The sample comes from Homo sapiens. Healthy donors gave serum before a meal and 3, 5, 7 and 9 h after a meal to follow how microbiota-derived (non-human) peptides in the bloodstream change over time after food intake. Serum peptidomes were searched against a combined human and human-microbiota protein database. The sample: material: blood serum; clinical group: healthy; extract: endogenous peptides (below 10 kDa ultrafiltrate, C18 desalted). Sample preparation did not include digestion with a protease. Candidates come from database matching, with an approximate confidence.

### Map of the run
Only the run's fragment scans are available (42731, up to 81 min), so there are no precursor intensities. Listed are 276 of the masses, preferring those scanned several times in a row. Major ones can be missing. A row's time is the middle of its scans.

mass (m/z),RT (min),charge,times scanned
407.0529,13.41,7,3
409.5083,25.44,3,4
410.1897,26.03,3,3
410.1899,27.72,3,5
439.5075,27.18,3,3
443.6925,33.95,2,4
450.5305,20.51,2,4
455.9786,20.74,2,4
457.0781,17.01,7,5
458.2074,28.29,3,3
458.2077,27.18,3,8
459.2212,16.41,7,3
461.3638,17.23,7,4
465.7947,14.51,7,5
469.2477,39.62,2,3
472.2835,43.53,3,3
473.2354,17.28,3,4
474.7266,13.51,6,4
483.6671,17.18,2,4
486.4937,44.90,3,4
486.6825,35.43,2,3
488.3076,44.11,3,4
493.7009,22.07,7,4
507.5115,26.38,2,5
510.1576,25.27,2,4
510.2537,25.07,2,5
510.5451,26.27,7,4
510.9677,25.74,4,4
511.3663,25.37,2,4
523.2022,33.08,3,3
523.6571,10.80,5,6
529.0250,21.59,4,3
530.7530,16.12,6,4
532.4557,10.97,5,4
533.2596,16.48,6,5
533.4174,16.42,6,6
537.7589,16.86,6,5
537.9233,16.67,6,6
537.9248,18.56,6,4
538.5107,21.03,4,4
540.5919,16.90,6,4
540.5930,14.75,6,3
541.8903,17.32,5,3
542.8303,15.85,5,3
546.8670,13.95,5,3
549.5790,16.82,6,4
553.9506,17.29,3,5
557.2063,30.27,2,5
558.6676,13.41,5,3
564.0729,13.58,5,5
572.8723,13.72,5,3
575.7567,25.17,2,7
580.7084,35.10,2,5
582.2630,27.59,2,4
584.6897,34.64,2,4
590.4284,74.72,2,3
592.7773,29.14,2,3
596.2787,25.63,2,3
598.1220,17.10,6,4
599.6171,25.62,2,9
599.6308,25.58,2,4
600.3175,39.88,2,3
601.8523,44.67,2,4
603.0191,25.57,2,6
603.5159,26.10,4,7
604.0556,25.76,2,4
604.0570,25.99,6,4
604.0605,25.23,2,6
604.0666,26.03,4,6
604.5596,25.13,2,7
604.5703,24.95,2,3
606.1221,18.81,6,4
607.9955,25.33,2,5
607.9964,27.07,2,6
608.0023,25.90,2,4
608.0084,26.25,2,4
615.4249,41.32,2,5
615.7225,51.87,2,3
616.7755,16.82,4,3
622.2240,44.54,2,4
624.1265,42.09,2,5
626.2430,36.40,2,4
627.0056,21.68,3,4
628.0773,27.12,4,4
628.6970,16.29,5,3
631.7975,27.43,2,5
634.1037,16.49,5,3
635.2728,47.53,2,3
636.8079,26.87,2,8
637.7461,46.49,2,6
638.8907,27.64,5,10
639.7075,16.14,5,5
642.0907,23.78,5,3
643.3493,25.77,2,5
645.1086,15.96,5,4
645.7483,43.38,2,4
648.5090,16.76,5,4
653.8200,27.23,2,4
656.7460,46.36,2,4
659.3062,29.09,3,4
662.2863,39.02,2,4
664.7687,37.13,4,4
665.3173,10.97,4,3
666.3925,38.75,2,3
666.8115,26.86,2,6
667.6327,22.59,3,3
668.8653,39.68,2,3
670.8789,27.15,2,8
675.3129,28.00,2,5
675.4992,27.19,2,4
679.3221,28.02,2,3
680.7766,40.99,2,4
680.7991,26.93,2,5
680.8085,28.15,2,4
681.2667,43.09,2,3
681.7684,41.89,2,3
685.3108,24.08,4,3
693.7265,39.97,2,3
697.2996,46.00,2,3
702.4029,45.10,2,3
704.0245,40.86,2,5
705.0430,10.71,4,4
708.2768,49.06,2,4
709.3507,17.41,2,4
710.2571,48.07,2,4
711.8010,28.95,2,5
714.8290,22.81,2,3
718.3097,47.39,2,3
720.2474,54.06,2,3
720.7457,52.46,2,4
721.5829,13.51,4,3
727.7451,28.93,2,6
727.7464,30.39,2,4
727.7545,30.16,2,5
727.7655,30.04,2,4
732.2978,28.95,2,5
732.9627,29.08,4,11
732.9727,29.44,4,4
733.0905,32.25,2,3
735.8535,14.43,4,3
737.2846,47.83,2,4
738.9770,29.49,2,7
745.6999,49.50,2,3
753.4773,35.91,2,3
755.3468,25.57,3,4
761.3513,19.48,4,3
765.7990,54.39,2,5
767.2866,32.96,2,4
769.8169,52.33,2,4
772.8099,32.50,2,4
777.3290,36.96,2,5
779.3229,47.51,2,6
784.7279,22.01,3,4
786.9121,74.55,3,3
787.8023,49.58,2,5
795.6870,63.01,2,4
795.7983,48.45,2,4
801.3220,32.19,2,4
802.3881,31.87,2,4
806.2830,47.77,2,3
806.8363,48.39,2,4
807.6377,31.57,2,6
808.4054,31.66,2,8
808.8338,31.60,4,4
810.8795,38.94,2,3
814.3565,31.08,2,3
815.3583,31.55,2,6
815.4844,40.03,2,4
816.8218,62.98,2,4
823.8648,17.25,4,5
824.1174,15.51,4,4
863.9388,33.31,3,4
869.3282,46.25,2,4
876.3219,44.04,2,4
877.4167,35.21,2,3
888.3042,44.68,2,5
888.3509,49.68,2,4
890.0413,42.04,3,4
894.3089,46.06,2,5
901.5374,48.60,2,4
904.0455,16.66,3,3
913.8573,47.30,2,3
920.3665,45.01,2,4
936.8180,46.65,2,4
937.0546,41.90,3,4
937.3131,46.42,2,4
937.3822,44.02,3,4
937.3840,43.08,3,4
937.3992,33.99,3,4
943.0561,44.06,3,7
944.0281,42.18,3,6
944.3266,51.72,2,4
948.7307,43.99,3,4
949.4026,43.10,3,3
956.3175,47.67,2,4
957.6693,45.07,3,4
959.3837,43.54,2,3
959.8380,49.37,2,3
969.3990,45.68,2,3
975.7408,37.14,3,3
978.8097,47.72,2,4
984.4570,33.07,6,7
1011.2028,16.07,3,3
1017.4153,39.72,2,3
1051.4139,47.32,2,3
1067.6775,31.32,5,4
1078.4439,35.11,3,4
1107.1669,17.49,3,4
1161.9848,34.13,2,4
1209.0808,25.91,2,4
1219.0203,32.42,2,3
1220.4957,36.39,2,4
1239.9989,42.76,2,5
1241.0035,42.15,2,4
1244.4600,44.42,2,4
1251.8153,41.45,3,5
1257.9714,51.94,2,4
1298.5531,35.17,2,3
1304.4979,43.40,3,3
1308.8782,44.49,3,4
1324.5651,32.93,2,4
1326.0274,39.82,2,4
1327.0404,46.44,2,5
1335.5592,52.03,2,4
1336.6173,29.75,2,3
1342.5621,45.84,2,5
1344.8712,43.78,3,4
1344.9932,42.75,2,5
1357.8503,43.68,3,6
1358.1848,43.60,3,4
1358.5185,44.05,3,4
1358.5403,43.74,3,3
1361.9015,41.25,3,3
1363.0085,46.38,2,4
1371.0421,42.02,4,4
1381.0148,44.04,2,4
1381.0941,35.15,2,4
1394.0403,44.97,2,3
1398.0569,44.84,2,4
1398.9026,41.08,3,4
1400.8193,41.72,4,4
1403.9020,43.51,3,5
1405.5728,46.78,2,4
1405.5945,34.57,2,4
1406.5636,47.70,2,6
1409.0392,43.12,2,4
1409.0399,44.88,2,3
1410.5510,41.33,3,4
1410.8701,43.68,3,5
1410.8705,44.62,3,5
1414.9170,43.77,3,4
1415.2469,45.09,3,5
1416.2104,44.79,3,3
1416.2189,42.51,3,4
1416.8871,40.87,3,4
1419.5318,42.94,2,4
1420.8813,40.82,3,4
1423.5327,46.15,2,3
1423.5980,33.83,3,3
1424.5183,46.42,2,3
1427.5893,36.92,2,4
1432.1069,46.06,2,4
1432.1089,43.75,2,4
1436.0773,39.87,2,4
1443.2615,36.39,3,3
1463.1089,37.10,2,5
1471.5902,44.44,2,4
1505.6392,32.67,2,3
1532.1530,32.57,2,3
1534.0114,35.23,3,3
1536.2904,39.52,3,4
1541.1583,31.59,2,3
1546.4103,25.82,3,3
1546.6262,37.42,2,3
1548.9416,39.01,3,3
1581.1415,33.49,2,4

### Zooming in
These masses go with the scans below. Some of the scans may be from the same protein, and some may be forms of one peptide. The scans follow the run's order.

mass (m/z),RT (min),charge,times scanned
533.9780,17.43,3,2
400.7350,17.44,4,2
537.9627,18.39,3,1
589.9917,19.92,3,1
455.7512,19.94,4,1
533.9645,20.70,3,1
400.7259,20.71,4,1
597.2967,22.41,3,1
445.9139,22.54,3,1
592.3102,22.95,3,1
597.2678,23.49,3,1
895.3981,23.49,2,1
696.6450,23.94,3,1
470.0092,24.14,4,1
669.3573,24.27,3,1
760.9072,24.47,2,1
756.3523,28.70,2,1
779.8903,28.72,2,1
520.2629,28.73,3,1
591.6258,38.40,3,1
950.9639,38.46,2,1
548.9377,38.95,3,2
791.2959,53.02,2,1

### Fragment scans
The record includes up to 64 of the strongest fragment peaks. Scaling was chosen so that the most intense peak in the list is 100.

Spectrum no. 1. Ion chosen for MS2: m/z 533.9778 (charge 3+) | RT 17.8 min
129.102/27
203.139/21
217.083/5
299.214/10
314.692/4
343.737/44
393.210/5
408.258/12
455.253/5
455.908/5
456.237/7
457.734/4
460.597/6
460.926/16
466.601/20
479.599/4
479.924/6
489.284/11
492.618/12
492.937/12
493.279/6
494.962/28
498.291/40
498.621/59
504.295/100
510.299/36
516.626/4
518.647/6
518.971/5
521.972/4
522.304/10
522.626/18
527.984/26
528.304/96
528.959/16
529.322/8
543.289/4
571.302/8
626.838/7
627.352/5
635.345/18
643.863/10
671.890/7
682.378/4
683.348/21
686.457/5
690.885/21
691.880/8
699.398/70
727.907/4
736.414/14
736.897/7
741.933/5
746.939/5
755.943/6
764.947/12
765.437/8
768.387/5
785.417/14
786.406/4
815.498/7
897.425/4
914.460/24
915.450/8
Matches:
1) KERELEEARKKLA [0.99]
Fragment assignments:
- 203.139: y2
- 343.737: y6^2+
- 393.210: b6^2+
- 408.258: y7^2+
- 457.734: b7^2+
- 528.304: precursor-NH3^3+
- 529.322: y9^2+
- 543.289: b4
- 571.302: b9^2+
- 626.838: b10-NH3^2+
- 635.345: b10^2+
- 671.890: y11^2+
- 686.457: y6
- 690.885: b11-NH3^2+
- 699.398: b11^2+
- 727.907: y12-NH3^2+
- 736.414: y12^2+
- 746.939: b12-H2O^2+
- 755.943: b12^2+
- 768.387: b6-NH3
- 785.417: b6
- 815.498: y7
- 897.425: b7-NH3
- 914.460: b7

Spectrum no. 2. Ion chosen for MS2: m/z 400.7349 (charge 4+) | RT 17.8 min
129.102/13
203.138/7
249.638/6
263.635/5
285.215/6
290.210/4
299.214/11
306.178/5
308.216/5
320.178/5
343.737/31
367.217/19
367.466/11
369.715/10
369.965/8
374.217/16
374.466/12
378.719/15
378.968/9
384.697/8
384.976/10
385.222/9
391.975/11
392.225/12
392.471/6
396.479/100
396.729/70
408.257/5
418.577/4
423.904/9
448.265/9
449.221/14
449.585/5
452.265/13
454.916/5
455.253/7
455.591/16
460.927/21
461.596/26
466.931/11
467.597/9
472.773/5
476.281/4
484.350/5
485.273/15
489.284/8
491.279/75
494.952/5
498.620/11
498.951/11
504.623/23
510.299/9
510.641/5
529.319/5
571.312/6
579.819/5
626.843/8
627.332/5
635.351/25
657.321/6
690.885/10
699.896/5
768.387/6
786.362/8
The same neutral mass as scan 1, at another charge and at about the same time. The peaks in common include scan 1's b9^2+, b10^2+, y2, y6^2+, y7^2+ and y9^2+.
Matches:
1) KERELEEARKKLA [0.99]
Fragment assignments:
- 203.138: y2
- 263.635: b4-NH3^2+
- 308.216: y5^2+
- 320.178: b5-NH3^2+
- 343.737: y6^2+
- 384.697: b6-NH3^2+
- 396.479: precursor-NH3^4+
- 396.729: precursor-NH3^4+ M+1
- 408.257: y7^2+
- 423.904: b10^3+
- 448.265: y11^3+
- 449.221: b7-NH3^2+
- 472.773: y8^2+
- 491.279: y12^3+
- 529.319: y9^2+
- 571.312: b9^2+
- 626.843: b10-NH3^2+
- 635.351: b10^2+
- 690.885: b11-NH3^2+
- 768.387: b6-NH3

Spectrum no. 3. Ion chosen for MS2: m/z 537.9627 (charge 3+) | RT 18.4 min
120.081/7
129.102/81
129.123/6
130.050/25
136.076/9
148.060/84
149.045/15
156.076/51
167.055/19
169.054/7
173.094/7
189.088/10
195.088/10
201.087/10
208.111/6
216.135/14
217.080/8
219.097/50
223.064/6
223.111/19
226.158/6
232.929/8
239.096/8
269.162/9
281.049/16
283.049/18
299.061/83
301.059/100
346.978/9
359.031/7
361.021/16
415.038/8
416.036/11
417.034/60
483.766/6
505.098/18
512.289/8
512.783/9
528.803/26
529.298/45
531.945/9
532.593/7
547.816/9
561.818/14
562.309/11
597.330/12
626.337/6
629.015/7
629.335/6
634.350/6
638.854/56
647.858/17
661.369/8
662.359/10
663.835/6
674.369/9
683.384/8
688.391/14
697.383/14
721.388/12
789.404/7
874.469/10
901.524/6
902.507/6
Matches:
1) SKTKEGVVHGVATVAE [0.99]
Fragment assignments:
- 130.050: y1-H2O
- 148.060: y1
- 201.087: y2-H2O
- 216.135: b2
- 219.097: y2
- 483.766: b9^2+
- 512.289: b10^2+
- 561.818: b11^2+
- 597.330: b12^2+
- 638.854: b13-H2O^2+
- 647.858: b13^2+
- 688.391: b14-H2O^2+
- 697.383: b14^2+

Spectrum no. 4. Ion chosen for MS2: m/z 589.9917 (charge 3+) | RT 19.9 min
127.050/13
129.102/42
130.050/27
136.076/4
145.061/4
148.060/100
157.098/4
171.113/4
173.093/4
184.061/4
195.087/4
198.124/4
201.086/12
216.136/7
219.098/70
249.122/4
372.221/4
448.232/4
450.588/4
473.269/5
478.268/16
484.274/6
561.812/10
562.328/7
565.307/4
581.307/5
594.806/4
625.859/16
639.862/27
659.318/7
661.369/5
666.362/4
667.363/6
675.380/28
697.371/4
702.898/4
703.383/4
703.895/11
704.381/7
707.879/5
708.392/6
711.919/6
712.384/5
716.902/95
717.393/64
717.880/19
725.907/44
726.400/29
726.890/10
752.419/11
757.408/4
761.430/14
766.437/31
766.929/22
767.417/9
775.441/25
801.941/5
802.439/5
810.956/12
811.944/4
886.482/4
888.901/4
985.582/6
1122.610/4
Against scan 3, this peptide measures about 156.09 Da heavier. Recurring here: that scan's y1 and y2. Shifted by that mass, divided by the ion's charge: scan 3's b2 to 372.221 (b4 here), b9^2+ to 561.812 (b11^2+ here), b11^2+ to 639.862 (b13^2+ here), b12^2+ to 675.380 (b14^2+ here), b13^2+ to 725.907 (b15^2+ here).
Matches:
1) VGSKTKEGVVHGVATVAE [0.99]
Fragment assignments:
- 127.050: internal GS-H2O
- 129.102: a2
- 130.050: y1-H2O
- 145.061: internal GS
- 148.060: y1
- 157.098: b2
- 171.113: internal VA
- 173.093: internal AT
- 195.087: internal HG
- 201.086: y2-H2O
- 216.136: a3
- 219.098: y2
- 372.221: b4
- 473.269: b5
- 484.274: b10-H2O^2+
- 561.812: b11^2+
- 639.862: b13^2+
- 666.362: b14-H2O^2+
- 675.380: b14^2+
- 716.902: b15-H2O^2+
- 717.393: b15-NH3^2+
- 725.907: b15^2+
- 766.437: b16-H2O^2+
- 766.929: b16-NH3^2+
- 775.441: b16^2+
- 801.941: b17-H2O^2+
- 802.439: b17-NH3^2+
- 810.956: b17^2+
- 886.482: b9
- 985.582: b10
- 1122.610: b11

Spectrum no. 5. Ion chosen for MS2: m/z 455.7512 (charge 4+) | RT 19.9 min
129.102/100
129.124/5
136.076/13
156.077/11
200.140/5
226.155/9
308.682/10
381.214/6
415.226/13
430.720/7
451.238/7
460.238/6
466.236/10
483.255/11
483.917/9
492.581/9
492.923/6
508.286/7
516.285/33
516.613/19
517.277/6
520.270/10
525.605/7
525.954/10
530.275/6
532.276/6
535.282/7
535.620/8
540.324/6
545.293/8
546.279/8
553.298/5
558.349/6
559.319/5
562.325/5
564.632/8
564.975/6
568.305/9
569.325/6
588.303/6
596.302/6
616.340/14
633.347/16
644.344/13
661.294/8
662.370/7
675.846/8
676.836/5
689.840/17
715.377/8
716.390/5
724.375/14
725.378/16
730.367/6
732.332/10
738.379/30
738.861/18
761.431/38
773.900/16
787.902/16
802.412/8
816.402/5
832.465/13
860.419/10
Matches:
1) KPPAHEEAKAPSRGFVV [0.99]
Fragment assignments:
- 226.155: b2
- 381.214: y7^2+
- 415.226: b12^3+
- 430.720: b8^2+
- 530.275: b10^2+
- 532.276: y15^3+
- 535.282: b15^3+
- 535.620: b15^3+ M+1
- 564.632: y16^3+
- 568.305: b16^3+
- 761.431: y7
- 802.412: b15^2+
- 832.465: y8
- 860.419: b8

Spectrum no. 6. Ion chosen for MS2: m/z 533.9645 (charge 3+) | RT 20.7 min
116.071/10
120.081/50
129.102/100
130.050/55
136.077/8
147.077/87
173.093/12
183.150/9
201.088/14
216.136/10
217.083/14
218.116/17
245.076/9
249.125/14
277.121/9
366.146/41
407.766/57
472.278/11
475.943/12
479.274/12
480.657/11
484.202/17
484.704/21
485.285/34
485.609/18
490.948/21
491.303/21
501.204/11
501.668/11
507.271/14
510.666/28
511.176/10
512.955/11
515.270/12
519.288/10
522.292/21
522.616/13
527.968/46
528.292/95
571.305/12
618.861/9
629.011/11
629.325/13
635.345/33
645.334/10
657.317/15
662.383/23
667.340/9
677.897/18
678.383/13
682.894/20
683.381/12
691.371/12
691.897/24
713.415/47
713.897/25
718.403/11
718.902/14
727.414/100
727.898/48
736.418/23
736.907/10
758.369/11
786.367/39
Matches:
1) ERELEEARKKLAQ [0.95]
Fragment assignments:
- 130.050: y1-NH3
- 147.077: y1
- 201.088: y2-NH3
- 218.116: y2
- 407.766: y7^2+
- 485.285: internal EARK
- 527.968: precursor-H2O^3+
- 528.292: precursor-NH3^3+
- 571.305: b9^2+
- 629.325: a5
- 635.345: b10^2+
- 657.317: b5
- 682.894: b11-H2O^2+
- 683.381: b11-NH3^2+
- 691.897: b11^2+
- 718.403: b12-H2O^2+
- 718.902: b12-NH3^2+
- 727.414: b12^2+
- 758.369: a6
- 786.367: b6

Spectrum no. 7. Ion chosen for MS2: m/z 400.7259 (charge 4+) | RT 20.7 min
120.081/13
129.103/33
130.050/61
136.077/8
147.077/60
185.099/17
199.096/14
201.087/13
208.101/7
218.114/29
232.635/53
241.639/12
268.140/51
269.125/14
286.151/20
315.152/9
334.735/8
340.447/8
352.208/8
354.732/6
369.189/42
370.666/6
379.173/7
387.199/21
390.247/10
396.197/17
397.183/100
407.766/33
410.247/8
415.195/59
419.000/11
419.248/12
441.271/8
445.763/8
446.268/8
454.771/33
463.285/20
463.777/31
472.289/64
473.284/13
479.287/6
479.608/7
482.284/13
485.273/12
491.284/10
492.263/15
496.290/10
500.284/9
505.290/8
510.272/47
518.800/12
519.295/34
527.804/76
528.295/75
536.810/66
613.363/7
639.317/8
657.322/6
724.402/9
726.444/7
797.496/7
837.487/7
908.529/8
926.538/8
Same neutral mass as scan 6, at another charge and at about the same time. Recurring here: scan 6's b5, y1, y2 and y7^2+.
Matches:
1) ERELEEARKKLAQ [0.99]
Fragment assignments:
- 130.050: y1-NH3
- 147.077: y1
- 199.096: b3-H2O^2+
- 201.087: y2-NH3
- 208.101: b3^2+
- 218.114: y2
- 268.140: b2-H2O
- 269.125: b2-NH3
- 286.151: b2
- 387.199: a3
- 397.183: b3-H2O
- 407.766: y7^2+
- 415.195: b3
- 463.285: y8-H2O^2+
- 463.777: y8-NH3^2+
- 472.289: y8^2+
- 485.273: b12^3+
- 510.272: b4-H2O
- 527.804: y9-H2O^2+
- 528.295: y9-NH3^2+
- 536.810: y9^2+
- 639.317: b5-H2O
- 657.322: b5
- 797.496: y7-NH3
- 926.538: y8-NH3

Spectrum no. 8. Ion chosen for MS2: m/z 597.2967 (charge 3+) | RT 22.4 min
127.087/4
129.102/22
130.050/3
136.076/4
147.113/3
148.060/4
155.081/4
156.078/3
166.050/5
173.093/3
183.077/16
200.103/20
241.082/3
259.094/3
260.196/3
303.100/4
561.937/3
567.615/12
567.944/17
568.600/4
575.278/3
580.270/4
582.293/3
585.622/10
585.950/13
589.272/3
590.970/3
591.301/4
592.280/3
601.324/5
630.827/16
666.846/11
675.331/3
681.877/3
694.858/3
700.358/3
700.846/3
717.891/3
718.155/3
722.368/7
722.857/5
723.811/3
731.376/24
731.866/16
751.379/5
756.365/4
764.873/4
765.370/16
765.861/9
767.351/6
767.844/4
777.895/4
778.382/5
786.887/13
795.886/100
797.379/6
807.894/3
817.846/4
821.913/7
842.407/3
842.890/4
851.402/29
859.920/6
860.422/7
Matches:
1) AQEEMLRKERELEE [0.99]
Fragment assignments:
- 130.050: y1-H2O
- 148.060: y1
- 183.077: b2-NH3
- 200.103: b2
- 259.094: y2-H2O
- 591.301: precursor-H2O^3+
- 601.324: y9^2+
- 666.846: y10^2+
- 675.331: y5
- 700.846: b11^2+
- 722.368: y11-H2O^2+
- 722.857: y11-NH3^2+
- 731.376: y11^2+
- 786.887: y12-H2O^2+
- 795.886: y12^2+
- 821.913: b13^2+
- 851.402: y13-NH3^2+
- 859.920: y13^2+
- 860.422: y13^2+ M+1

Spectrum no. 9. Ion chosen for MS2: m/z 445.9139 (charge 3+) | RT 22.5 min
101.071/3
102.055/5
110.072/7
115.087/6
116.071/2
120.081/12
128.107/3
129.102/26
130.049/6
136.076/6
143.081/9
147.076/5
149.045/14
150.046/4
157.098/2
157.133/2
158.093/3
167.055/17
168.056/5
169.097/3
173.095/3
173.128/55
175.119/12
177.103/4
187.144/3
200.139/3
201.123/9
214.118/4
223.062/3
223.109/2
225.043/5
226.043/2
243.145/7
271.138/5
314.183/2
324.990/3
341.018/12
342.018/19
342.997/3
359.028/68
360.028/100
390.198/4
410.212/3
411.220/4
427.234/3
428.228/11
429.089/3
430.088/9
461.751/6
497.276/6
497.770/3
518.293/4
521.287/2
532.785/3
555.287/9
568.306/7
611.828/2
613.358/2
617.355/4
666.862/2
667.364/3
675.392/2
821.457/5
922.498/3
Matches:
1) SIAAATGFVKKDQ [0.99]
Fragment assignments:
- 101.071: immonium Q
- 120.081: immonium F
- 130.049: y1-NH3
- 147.076: y1
- 173.128: a2
- 201.123: b2
- 214.118: internal AAA
- 390.198: y3
- 461.751: y8^2+
- 497.276: y9^2+
- 518.293: y4
- 532.785: y10^2+
- 568.306: y11^2+
- 617.355: y5
- 821.457: y7
- 922.498: y8

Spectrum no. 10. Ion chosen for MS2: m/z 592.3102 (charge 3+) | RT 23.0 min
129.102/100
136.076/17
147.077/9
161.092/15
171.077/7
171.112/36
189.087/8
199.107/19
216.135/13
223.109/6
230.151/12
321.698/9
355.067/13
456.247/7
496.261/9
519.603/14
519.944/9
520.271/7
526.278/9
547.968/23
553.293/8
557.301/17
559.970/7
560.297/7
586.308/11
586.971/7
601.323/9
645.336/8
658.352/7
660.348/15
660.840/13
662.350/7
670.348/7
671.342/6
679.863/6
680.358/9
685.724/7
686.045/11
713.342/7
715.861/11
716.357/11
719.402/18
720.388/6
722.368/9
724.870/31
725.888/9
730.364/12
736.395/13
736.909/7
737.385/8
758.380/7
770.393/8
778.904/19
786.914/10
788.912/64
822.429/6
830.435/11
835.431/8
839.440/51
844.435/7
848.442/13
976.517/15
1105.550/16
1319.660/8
Matches:
1) PTKETIEQEKRSEIS [0.99]
Fragment assignments:
- 171.112: a2
- 199.107: b2
- 230.151: internal TK
- 456.247: b4
- 526.278: y13^3+
- 557.301: b5
- 586.308: precursor-H2O^3+
- 660.348: y11^2+
- 662.350: b11-NH3^2+
- 715.861: y12-H2O^2+
- 716.357: y12-NH3^2+
- 719.402: y6
- 724.870: y12^2+
- 770.393: b13-NH3^2+
- 778.904: b13^2+
- 788.912: y13^2+
- 830.435: y7-H2O
- 835.431: b14^2+
- 839.440: y14^2+
- 848.442: y7
- 976.517: y8
- 1105.550: y9
- 1319.660: y11

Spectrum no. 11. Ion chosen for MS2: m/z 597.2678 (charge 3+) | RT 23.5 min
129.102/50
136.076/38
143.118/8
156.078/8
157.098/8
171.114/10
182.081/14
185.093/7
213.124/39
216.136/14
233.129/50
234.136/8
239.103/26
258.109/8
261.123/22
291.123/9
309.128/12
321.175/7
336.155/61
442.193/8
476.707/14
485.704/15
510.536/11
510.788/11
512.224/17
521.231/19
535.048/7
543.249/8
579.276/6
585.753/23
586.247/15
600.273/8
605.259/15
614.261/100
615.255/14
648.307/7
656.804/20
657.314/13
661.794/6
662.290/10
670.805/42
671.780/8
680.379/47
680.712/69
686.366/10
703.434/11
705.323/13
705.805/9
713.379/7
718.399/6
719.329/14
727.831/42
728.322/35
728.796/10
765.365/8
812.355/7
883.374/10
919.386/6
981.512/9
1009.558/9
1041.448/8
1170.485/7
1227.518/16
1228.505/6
Matches:
1) GNHPHGPDASAEGLNPYG [0.99]
Fragment assignments:
- 136.076: immonium Y
- 143.118: internal GL-CO
- 171.114: internal GL
- 233.129: internal PY-CO
- 239.103: y2
- 258.109: internal AEG
- 261.123: internal PY
- 291.123: b3-H2O
- 309.128: b3
- 336.155: y3
- 442.193: b9^2+
- 476.707: b10-H2O^2+
- 485.704: b10^2+
- 512.224: b11-H2O^2+
- 521.231: b11^2+
- 543.249: b5
- 585.753: b12^2+
- 600.273: b6
- 605.259: b13-H2O^2+
- 614.261: b13^2+
- 661.794: b14-H2O^2+
- 662.290: b14-NH3^2+
- 670.805: b14^2+
- 727.831: b15^2+
- 812.355: b8
- 883.374: b9
- 1041.448: b11
- 1170.485: b12
- 1227.518: b13

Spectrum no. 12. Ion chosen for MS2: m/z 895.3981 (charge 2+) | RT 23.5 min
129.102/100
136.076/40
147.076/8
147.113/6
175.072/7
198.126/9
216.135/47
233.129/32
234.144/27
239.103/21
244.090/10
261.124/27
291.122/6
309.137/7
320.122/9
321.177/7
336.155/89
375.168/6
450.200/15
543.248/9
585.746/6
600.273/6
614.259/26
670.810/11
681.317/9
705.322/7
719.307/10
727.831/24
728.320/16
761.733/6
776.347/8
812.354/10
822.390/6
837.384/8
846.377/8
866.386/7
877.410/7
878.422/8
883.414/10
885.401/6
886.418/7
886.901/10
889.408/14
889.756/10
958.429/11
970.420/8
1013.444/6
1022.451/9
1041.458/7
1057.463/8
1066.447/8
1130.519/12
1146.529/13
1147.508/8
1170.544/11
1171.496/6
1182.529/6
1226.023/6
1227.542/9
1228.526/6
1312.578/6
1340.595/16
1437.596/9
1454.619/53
Same neutral mass as scan 11, in a different charge state and at about the same time. Recurring here: scan 11's b8, b11, b12^2+, b13^2+, b14^2+, b15^2+, y2 and y3.
Matches:
1) GNHPHGPDASAEGLNPYG [0.99]
Fragment assignments:
- 136.076: immonium Y
- 233.129: internal PY-CO
- 239.103: y2
- 261.124: internal PY
- 291.122: b3-H2O
- 336.155: y3
- 375.168: internal NPY
- 450.200: y4
- 543.248: b5
- 585.746: b12^2+
- 600.273: b6
- 614.259: b13^2+
- 670.810: b14^2+
- 719.307: b15-NH3^2+
- 727.831: b15^2+
- 776.347: b16^2+
- 812.354: b8
- 886.901: precursor-NH3^2+
- 889.408: y9-H2O
- 970.420: b10
- 1041.458: b11
- 1340.595: b14
- 1437.596: b15-NH3
- 1454.619: b15

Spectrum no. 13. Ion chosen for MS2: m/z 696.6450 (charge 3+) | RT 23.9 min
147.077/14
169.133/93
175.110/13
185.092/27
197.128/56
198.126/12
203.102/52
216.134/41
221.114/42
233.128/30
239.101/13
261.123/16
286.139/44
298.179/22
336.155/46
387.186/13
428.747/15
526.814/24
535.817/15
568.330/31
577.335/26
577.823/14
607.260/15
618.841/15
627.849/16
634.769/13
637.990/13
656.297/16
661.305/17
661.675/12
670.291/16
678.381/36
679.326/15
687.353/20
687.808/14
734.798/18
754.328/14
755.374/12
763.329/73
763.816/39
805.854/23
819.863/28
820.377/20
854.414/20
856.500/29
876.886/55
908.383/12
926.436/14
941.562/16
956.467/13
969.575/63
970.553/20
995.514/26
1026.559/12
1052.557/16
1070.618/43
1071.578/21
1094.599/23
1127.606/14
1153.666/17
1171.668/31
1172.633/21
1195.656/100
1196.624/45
Against scan 12, the neutral mass is about 298.13 Da heavier. The peaks in common include that scan's y2 and y3. Moved by the same mass, divided by the ion's charge: scan 12's b13^2+ to 763.329 (b17^2+ here), b14^2+ to 819.863 (b18^2+ here), b15^2+ to 876.886 (b19^2+ here).
Matches:
1) SGGPGNHPHGPDASAEGLNPYG [0.90]
Fragment assignments:
- 239.101: y2
- 336.155: y3
- 607.260: b7
- 634.769: b14^2+
- 670.291: b15^2+
- 754.328: b17-H2O^2+
- 763.329: b17^2+
- 819.863: b18^2+
- 820.377: y8
- 876.886: b19^2+

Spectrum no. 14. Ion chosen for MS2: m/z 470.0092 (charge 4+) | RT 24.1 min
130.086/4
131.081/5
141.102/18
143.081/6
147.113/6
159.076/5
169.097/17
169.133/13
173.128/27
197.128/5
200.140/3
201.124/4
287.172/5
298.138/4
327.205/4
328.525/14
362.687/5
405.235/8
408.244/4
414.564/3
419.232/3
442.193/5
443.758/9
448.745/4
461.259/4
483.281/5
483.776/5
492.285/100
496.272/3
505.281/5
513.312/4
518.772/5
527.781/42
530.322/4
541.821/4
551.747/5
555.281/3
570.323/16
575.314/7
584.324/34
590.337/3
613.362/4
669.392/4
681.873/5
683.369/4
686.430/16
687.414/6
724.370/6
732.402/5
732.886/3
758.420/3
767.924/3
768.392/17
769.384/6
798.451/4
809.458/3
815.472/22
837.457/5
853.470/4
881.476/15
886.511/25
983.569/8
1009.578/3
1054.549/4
Against scan 9, this peptide measures about 541.29 Da heavier. The peaks in common include that scan's b2. Moved by the same mass, divided by the ion's charge: scan 9's y8^2+ to 732.402 (y13^2+ here), y9^2+ to 767.924 (y14^2+ here).
Matches:
1) SIAAATGFVKKDQLGKNE [0.60]
Fragment assignments:
- 173.128: a2
- 201.124: b2
- 681.873: y12^2+
- 732.402: y13^2+
- 767.924: y14^2+
Probable co-eluting peptide: SAKPTKPAASDLPVPAEGVRNIK (5+, m/z 470.07): y1 147.113, b2 159.076, b3 287.172, b6 613.362, y6 686.430, y7 815.472, y8 886.511, y9 983.569, b11 1054.549

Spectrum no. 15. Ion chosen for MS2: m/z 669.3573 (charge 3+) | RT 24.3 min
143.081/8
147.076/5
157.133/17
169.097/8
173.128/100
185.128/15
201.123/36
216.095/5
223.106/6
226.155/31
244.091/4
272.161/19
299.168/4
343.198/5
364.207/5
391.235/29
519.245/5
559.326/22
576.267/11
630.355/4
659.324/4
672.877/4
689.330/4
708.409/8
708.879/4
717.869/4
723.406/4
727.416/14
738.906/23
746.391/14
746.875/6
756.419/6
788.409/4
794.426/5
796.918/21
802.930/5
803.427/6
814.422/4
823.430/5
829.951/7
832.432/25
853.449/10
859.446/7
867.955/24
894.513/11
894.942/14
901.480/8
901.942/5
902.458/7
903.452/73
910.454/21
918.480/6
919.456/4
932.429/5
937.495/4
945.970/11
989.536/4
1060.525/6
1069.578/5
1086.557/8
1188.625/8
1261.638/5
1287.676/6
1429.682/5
Compared with scan 9, the neutral mass is about 670.33 Da heavier. Recurring here: scan 9's b2. Shifted by that mass, divided by the ion's charge: that scan's y3 to 1060.525 (y9 here), y4 to 1188.625 (y10 here), y5 to 1287.676 (y11 here), y8^2+ to 796.918 (y14^2+ here), y9^2+ to 832.432 (y15^2+ here).
Matches:
1) SIAAATGFVKKDQLGKNEE [0.99]
Fragment assignments:
- 173.128: a2
- 201.123: b2
- 272.161: b3
- 343.198: b4
- 519.245: y4
- 576.267: y5
- 708.879: y12-H2O^2+
- 717.869: y12^2+
- 746.391: y13^2+
- 788.409: y14-NH3^2+
- 796.918: y14^2+
- 823.430: y15-H2O^2+
- 832.432: y15^2+
- 859.446: y16-NH3^2+
- 867.955: y16^2+
- 932.429: y8
- 1060.525: y9
- 1188.625: y10
- 1287.676: y11
Probable co-eluting peptide: LANTQPRGPPASSPAPAPKF (3+, m/z 668.69): b2 185.128, y3 391.235, y5 559.326, y7 727.416, y9 901.480

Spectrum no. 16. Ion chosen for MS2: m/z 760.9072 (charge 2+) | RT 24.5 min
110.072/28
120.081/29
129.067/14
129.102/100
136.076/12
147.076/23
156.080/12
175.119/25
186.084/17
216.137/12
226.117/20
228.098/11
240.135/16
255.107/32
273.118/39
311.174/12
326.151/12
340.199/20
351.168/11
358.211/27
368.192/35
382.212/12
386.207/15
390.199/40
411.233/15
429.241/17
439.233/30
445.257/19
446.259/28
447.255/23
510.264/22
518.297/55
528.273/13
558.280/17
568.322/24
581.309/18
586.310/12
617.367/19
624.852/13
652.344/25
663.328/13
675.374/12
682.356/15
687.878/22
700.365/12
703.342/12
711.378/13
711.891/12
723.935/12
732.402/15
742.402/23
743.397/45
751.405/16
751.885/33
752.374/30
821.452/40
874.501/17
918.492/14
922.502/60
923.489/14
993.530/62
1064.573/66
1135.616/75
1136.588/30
Relative to scan 9, this peptide measures about 185.08 Da heavier. The peaks in common include scan 9's y1, y3, y4, y5, y7 and y8. Moved by the same mass: that scan's b2 to 386.207 (b5 here).
Matches:
1) GAGSIAAATGFVKKDQ [0.99]
Fragment assignments:
- 120.081: immonium F
- 129.067: b2
- 147.076: y1
- 186.084: b3
- 255.107: b4-H2O
- 273.118: b4
- 358.211: a5
- 368.192: b5-H2O
- 386.207: b5
- 390.199: y3
- 439.233: b6-H2O
- 510.264: b7-H2O
- 518.297: y4
- 528.273: b7
- 581.309: b8-H2O
- 617.367: y5
- 624.852: y12^2+
- 682.356: b9-H2O
- 687.878: b15^2+
- 700.365: b9
- 732.402: y15^2+
- 821.452: y7
- 922.502: y8
- 993.530: y9
- 1064.573: y10
- 1135.616: y11

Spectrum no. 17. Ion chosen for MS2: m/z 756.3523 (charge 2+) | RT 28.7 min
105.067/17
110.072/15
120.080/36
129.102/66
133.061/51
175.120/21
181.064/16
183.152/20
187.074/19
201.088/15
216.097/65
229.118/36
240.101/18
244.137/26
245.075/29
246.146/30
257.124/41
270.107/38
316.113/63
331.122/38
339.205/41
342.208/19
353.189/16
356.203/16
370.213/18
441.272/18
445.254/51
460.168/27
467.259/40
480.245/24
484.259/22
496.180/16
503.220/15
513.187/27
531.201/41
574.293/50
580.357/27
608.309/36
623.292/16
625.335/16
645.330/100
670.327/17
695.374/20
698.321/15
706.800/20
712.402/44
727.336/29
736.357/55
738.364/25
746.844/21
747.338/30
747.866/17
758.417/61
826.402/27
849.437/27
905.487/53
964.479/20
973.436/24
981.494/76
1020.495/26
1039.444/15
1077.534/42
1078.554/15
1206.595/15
Matches:
1) SQDEAPGDPIQQLN [0.99]
Fragment assignments:
- 133.061: y1
- 216.097: b2
- 229.118: y2-NH3
- 246.146: y2
- 270.107: internal PGD
- 316.113: internal DEA
- 331.122: b3
- 339.205: internal PIQ
- 460.168: b4
- 467.259: internal PIQQ
- 480.245: internal PGDPI
- 513.187: b5-H2O
- 531.201: b5
- 695.374: y6-NH3
- 712.402: y6
- 747.338: precursor-H2O^2+
- 964.479: y9-NH3
- 981.494: y9

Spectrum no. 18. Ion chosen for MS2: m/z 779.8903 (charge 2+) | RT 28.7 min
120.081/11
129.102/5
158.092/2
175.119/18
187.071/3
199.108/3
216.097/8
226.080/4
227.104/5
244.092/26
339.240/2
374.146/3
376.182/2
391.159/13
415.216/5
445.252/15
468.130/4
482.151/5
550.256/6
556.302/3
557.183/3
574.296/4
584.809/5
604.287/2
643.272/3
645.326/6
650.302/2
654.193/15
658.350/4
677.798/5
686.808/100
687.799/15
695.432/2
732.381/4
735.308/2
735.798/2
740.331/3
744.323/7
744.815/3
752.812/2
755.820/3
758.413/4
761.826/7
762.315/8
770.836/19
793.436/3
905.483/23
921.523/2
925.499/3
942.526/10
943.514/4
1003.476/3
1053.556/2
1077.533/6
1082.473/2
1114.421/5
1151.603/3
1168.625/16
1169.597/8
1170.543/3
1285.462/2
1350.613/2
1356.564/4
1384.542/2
Matches:
1) NEFPEPIKLDKND [0.99]
Fragment assignments:
- 120.081: immonium F
- 216.097: a2
- 226.080: b2-H2O
- 244.092: b2
- 339.240: internal PIK
- 376.182: y3
- 391.159: b3
- 584.809: y10^2+
- 604.287: y5
- 658.350: y11^2+
- 732.381: y6
- 925.499: y8-NH3
- 942.526: y8
- 1053.556: y9-H2O
- 1151.603: y10-NH3
- 1168.625: y10

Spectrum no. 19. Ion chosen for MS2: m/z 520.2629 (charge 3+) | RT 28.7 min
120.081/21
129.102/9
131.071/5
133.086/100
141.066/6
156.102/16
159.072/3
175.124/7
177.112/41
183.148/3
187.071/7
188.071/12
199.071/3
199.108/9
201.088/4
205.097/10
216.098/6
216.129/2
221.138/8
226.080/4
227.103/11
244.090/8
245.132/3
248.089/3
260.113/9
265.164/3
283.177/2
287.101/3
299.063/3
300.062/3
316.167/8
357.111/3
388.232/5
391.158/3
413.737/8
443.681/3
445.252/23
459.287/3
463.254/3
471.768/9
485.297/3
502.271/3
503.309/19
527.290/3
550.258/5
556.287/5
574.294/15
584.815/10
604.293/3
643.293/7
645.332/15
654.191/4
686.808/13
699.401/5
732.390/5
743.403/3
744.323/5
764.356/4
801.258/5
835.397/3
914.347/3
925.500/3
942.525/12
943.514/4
The same neutral mass as scan 18, in a different charge state and at about the same time. The peaks in common include scan 18's b2, b3, y5, y6, y8 and y10^2+.
Matches:
1) NEFPEPIKLDKND [0.99]
Fragment assignments:
- 120.081: immonium F
- 216.098: a2
- 226.080: b2-H2O
- 244.090: b2
- 248.089: y2
- 391.158: b3
- 463.254: y8-NH3^2+
- 471.768: y8^2+
- 527.290: y9-H2O^2+
- 584.815: y10^2+
- 604.293: y5
- 732.390: y6
- 925.500: y8-NH3
- 942.525: y8

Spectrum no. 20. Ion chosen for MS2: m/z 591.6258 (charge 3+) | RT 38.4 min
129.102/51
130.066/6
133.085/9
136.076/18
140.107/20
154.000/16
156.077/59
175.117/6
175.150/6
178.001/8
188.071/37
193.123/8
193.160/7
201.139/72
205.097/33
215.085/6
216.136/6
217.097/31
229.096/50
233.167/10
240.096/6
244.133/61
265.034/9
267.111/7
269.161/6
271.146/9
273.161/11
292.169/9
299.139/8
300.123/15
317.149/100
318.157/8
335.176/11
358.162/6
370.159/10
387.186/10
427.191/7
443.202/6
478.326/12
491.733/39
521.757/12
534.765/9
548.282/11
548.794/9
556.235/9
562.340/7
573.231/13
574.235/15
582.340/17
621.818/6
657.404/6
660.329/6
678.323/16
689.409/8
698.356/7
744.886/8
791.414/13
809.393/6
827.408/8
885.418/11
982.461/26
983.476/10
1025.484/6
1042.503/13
Matches:
1) [-17.0265]-QQYKFLPSELRDEH [0.99]
Fragment assignments:
- 136.076: immonium Y
- 156.077: y1
- 240.096: b2
- 267.111: y2-H2O
- 335.176: y5^2+
- 443.202: y7^2+
- 491.733: y8^2+
- 548.282: y9^2+
- 621.818: y10^2+
- 678.323: b5
- 744.886: b12^2+
- 791.414: b6
- 809.393: b13^2+
- 885.418: y7
- 982.461: y8

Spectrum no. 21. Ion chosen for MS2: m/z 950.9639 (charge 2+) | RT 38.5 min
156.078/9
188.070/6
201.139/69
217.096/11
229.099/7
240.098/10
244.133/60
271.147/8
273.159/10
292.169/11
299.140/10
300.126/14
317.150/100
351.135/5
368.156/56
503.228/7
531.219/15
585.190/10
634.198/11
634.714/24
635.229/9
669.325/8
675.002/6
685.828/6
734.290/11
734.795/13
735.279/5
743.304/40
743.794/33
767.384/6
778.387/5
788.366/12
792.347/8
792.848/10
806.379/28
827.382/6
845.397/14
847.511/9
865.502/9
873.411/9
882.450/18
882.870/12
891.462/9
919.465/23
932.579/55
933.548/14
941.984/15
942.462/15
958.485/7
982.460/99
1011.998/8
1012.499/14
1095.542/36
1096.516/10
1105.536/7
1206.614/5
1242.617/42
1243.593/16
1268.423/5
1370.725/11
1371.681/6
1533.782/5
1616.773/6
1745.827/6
Against scan 20, the neutral mass is about 128.06 Da heavier. Shared peaks include that scan's b2, y1 and y8. Moved by the same mass, divided by the ion's charge: that scan's b5 to 806.379 (b6 here), b6 to 919.465 (b7 here), b13^2+ to 873.411 (b14^2+ here).
Matches:
1) [-17.0265]-QQQYKFLPSELRDEH [0.99]
Fragment assignments:
- 156.078: y1
- 240.098: b2
- 351.135: b3-NH3
- 368.156: b3
- 531.219: b4
- 669.325: y5
- 767.384: y12^2+
- 778.387: a6
- 788.366: b6-H2O
- 806.379: b6
- 873.411: b14^2+
- 919.465: b7
- 942.462: precursor-NH3^2+
- 982.460: y8
- 1095.542: y9
- 1242.617: y10
- 1370.725: y11
- 1533.782: y12
- 1745.827: b14

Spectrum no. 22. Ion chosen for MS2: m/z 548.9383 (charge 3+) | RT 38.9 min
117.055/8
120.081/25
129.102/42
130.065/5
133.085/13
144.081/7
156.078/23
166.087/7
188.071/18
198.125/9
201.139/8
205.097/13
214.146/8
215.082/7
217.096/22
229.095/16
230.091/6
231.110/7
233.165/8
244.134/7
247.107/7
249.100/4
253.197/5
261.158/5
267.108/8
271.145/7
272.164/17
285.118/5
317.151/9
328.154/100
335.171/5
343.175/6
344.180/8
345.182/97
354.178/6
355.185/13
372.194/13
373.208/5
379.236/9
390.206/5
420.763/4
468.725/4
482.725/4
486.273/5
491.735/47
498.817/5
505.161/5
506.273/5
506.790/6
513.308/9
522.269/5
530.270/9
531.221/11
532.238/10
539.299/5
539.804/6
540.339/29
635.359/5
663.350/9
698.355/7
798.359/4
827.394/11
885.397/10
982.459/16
Relative to scan 20, this peptide measures about 128.06 Da lighter. Recurring here: that scan's y1, y5^2+, y8 and y8^2+. Shifted by that mass: scan 20's b6 to 663.350 (b5 here).
Matches:
1) [-17.0265]-QYKFLPSELRDEH [0.99]
Fragment assignments:
- 120.081: immonium F
- 156.078: y1
- 247.107: a2
- 267.108: y2-H2O
- 285.118: y2
- 335.171: y5^2+
- 372.194: b6-NH3^2+
- 482.725: y8-H2O^2+
- 491.735: y8^2+
- 635.359: a5
- 663.350: b5
- 798.359: y6
- 885.397: y7
- 982.459: y8

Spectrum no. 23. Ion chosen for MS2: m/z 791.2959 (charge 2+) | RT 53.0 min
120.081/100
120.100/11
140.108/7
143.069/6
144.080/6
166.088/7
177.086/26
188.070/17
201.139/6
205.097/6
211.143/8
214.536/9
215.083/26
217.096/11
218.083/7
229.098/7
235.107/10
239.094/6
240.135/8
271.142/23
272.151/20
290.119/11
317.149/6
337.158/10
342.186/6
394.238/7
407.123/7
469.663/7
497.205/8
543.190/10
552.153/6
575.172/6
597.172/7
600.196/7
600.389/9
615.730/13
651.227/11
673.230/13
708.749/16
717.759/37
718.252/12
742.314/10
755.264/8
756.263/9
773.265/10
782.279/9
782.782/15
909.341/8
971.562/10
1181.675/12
Matches: not identified

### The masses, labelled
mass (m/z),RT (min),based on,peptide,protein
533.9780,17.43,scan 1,KERELEEARKKLA,TLN1 (or a close relative)
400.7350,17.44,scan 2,KERELEEARKKLA,TLN1 (or a close relative)
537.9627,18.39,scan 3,SKTKEGVVHGVATVAE,SNCA
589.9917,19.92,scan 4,VGSKTKEGVVHGVATVAE,SNCA
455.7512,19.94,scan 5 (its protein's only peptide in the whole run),KPPAHEEAKAPSRGFVV,HDLBP (rests on one peptide)
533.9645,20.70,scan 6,ERELEEARKKLAQ,TLN1 (or a close relative)
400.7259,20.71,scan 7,ERELEEARKKLAQ,TLN1 (or a close relative)
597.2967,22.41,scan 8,AQEEMLRKERELEE,TLN1
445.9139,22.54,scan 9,SIAAATGFVKKDQ,SNCA
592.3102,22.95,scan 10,PTKETIEQEKRSEIS,TMSB10
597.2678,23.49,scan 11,GNHPHGPDASAEGLNPYG,FERMT3
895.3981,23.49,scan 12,GNHPHGPDASAEGLNPYG,FERMT3
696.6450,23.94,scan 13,SGGPGNHPHGPDASAEGLNPYG,FERMT3
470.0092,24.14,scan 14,SIAAATGFVKKDQLGKNE (uncertain),"SNCA, if the peptide is right"
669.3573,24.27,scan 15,SIAAATGFVKKDQLGKNEE,SNCA
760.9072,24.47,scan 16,GAGSIAAATGFVKKDQ,SNCA
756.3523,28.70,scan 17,SQDEAPGDPIQQLN,FERMT3
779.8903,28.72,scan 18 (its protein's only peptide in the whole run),NEFPEPIKLDKND,RAB7A (rests on one peptide)
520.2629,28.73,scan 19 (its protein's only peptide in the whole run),NEFPEPIKLDKND,RAB7A (rests on one peptide)
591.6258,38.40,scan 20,[-17.0265]-QQYKFLPSELRDEH,TLN1
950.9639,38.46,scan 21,[-17.0265]-QQQYKFLPSELRDEH,TLN1
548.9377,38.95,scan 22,[-17.0265]-QYKFLPSELRDEH,TLN1
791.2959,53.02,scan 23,not assigned,-

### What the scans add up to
- Scans 1, 2, 6, 7, 8, 20, 21 and 22: 6 peptides of Talin-1 (TLN1, Q9Y490). These scans cover residues 2504-2524 and 2527-2541 of its 2541 residues. 2 of the peptides could also come from a close relative.
- Scans 3, 4, 9, 15 and 16: 5 peptides of Alpha-synuclein (SNCA, P37840). These scans cover residues 40-57 and 84-105 of its 140 residues. Scan 14 may belong here too.
- Scans 11, 12, 13 and 17: 3 peptides of Fermitin family homolog 3 (FERMT3, Q86UX7). These scans cover residues 390-403 and 484-505 of its 667 residues.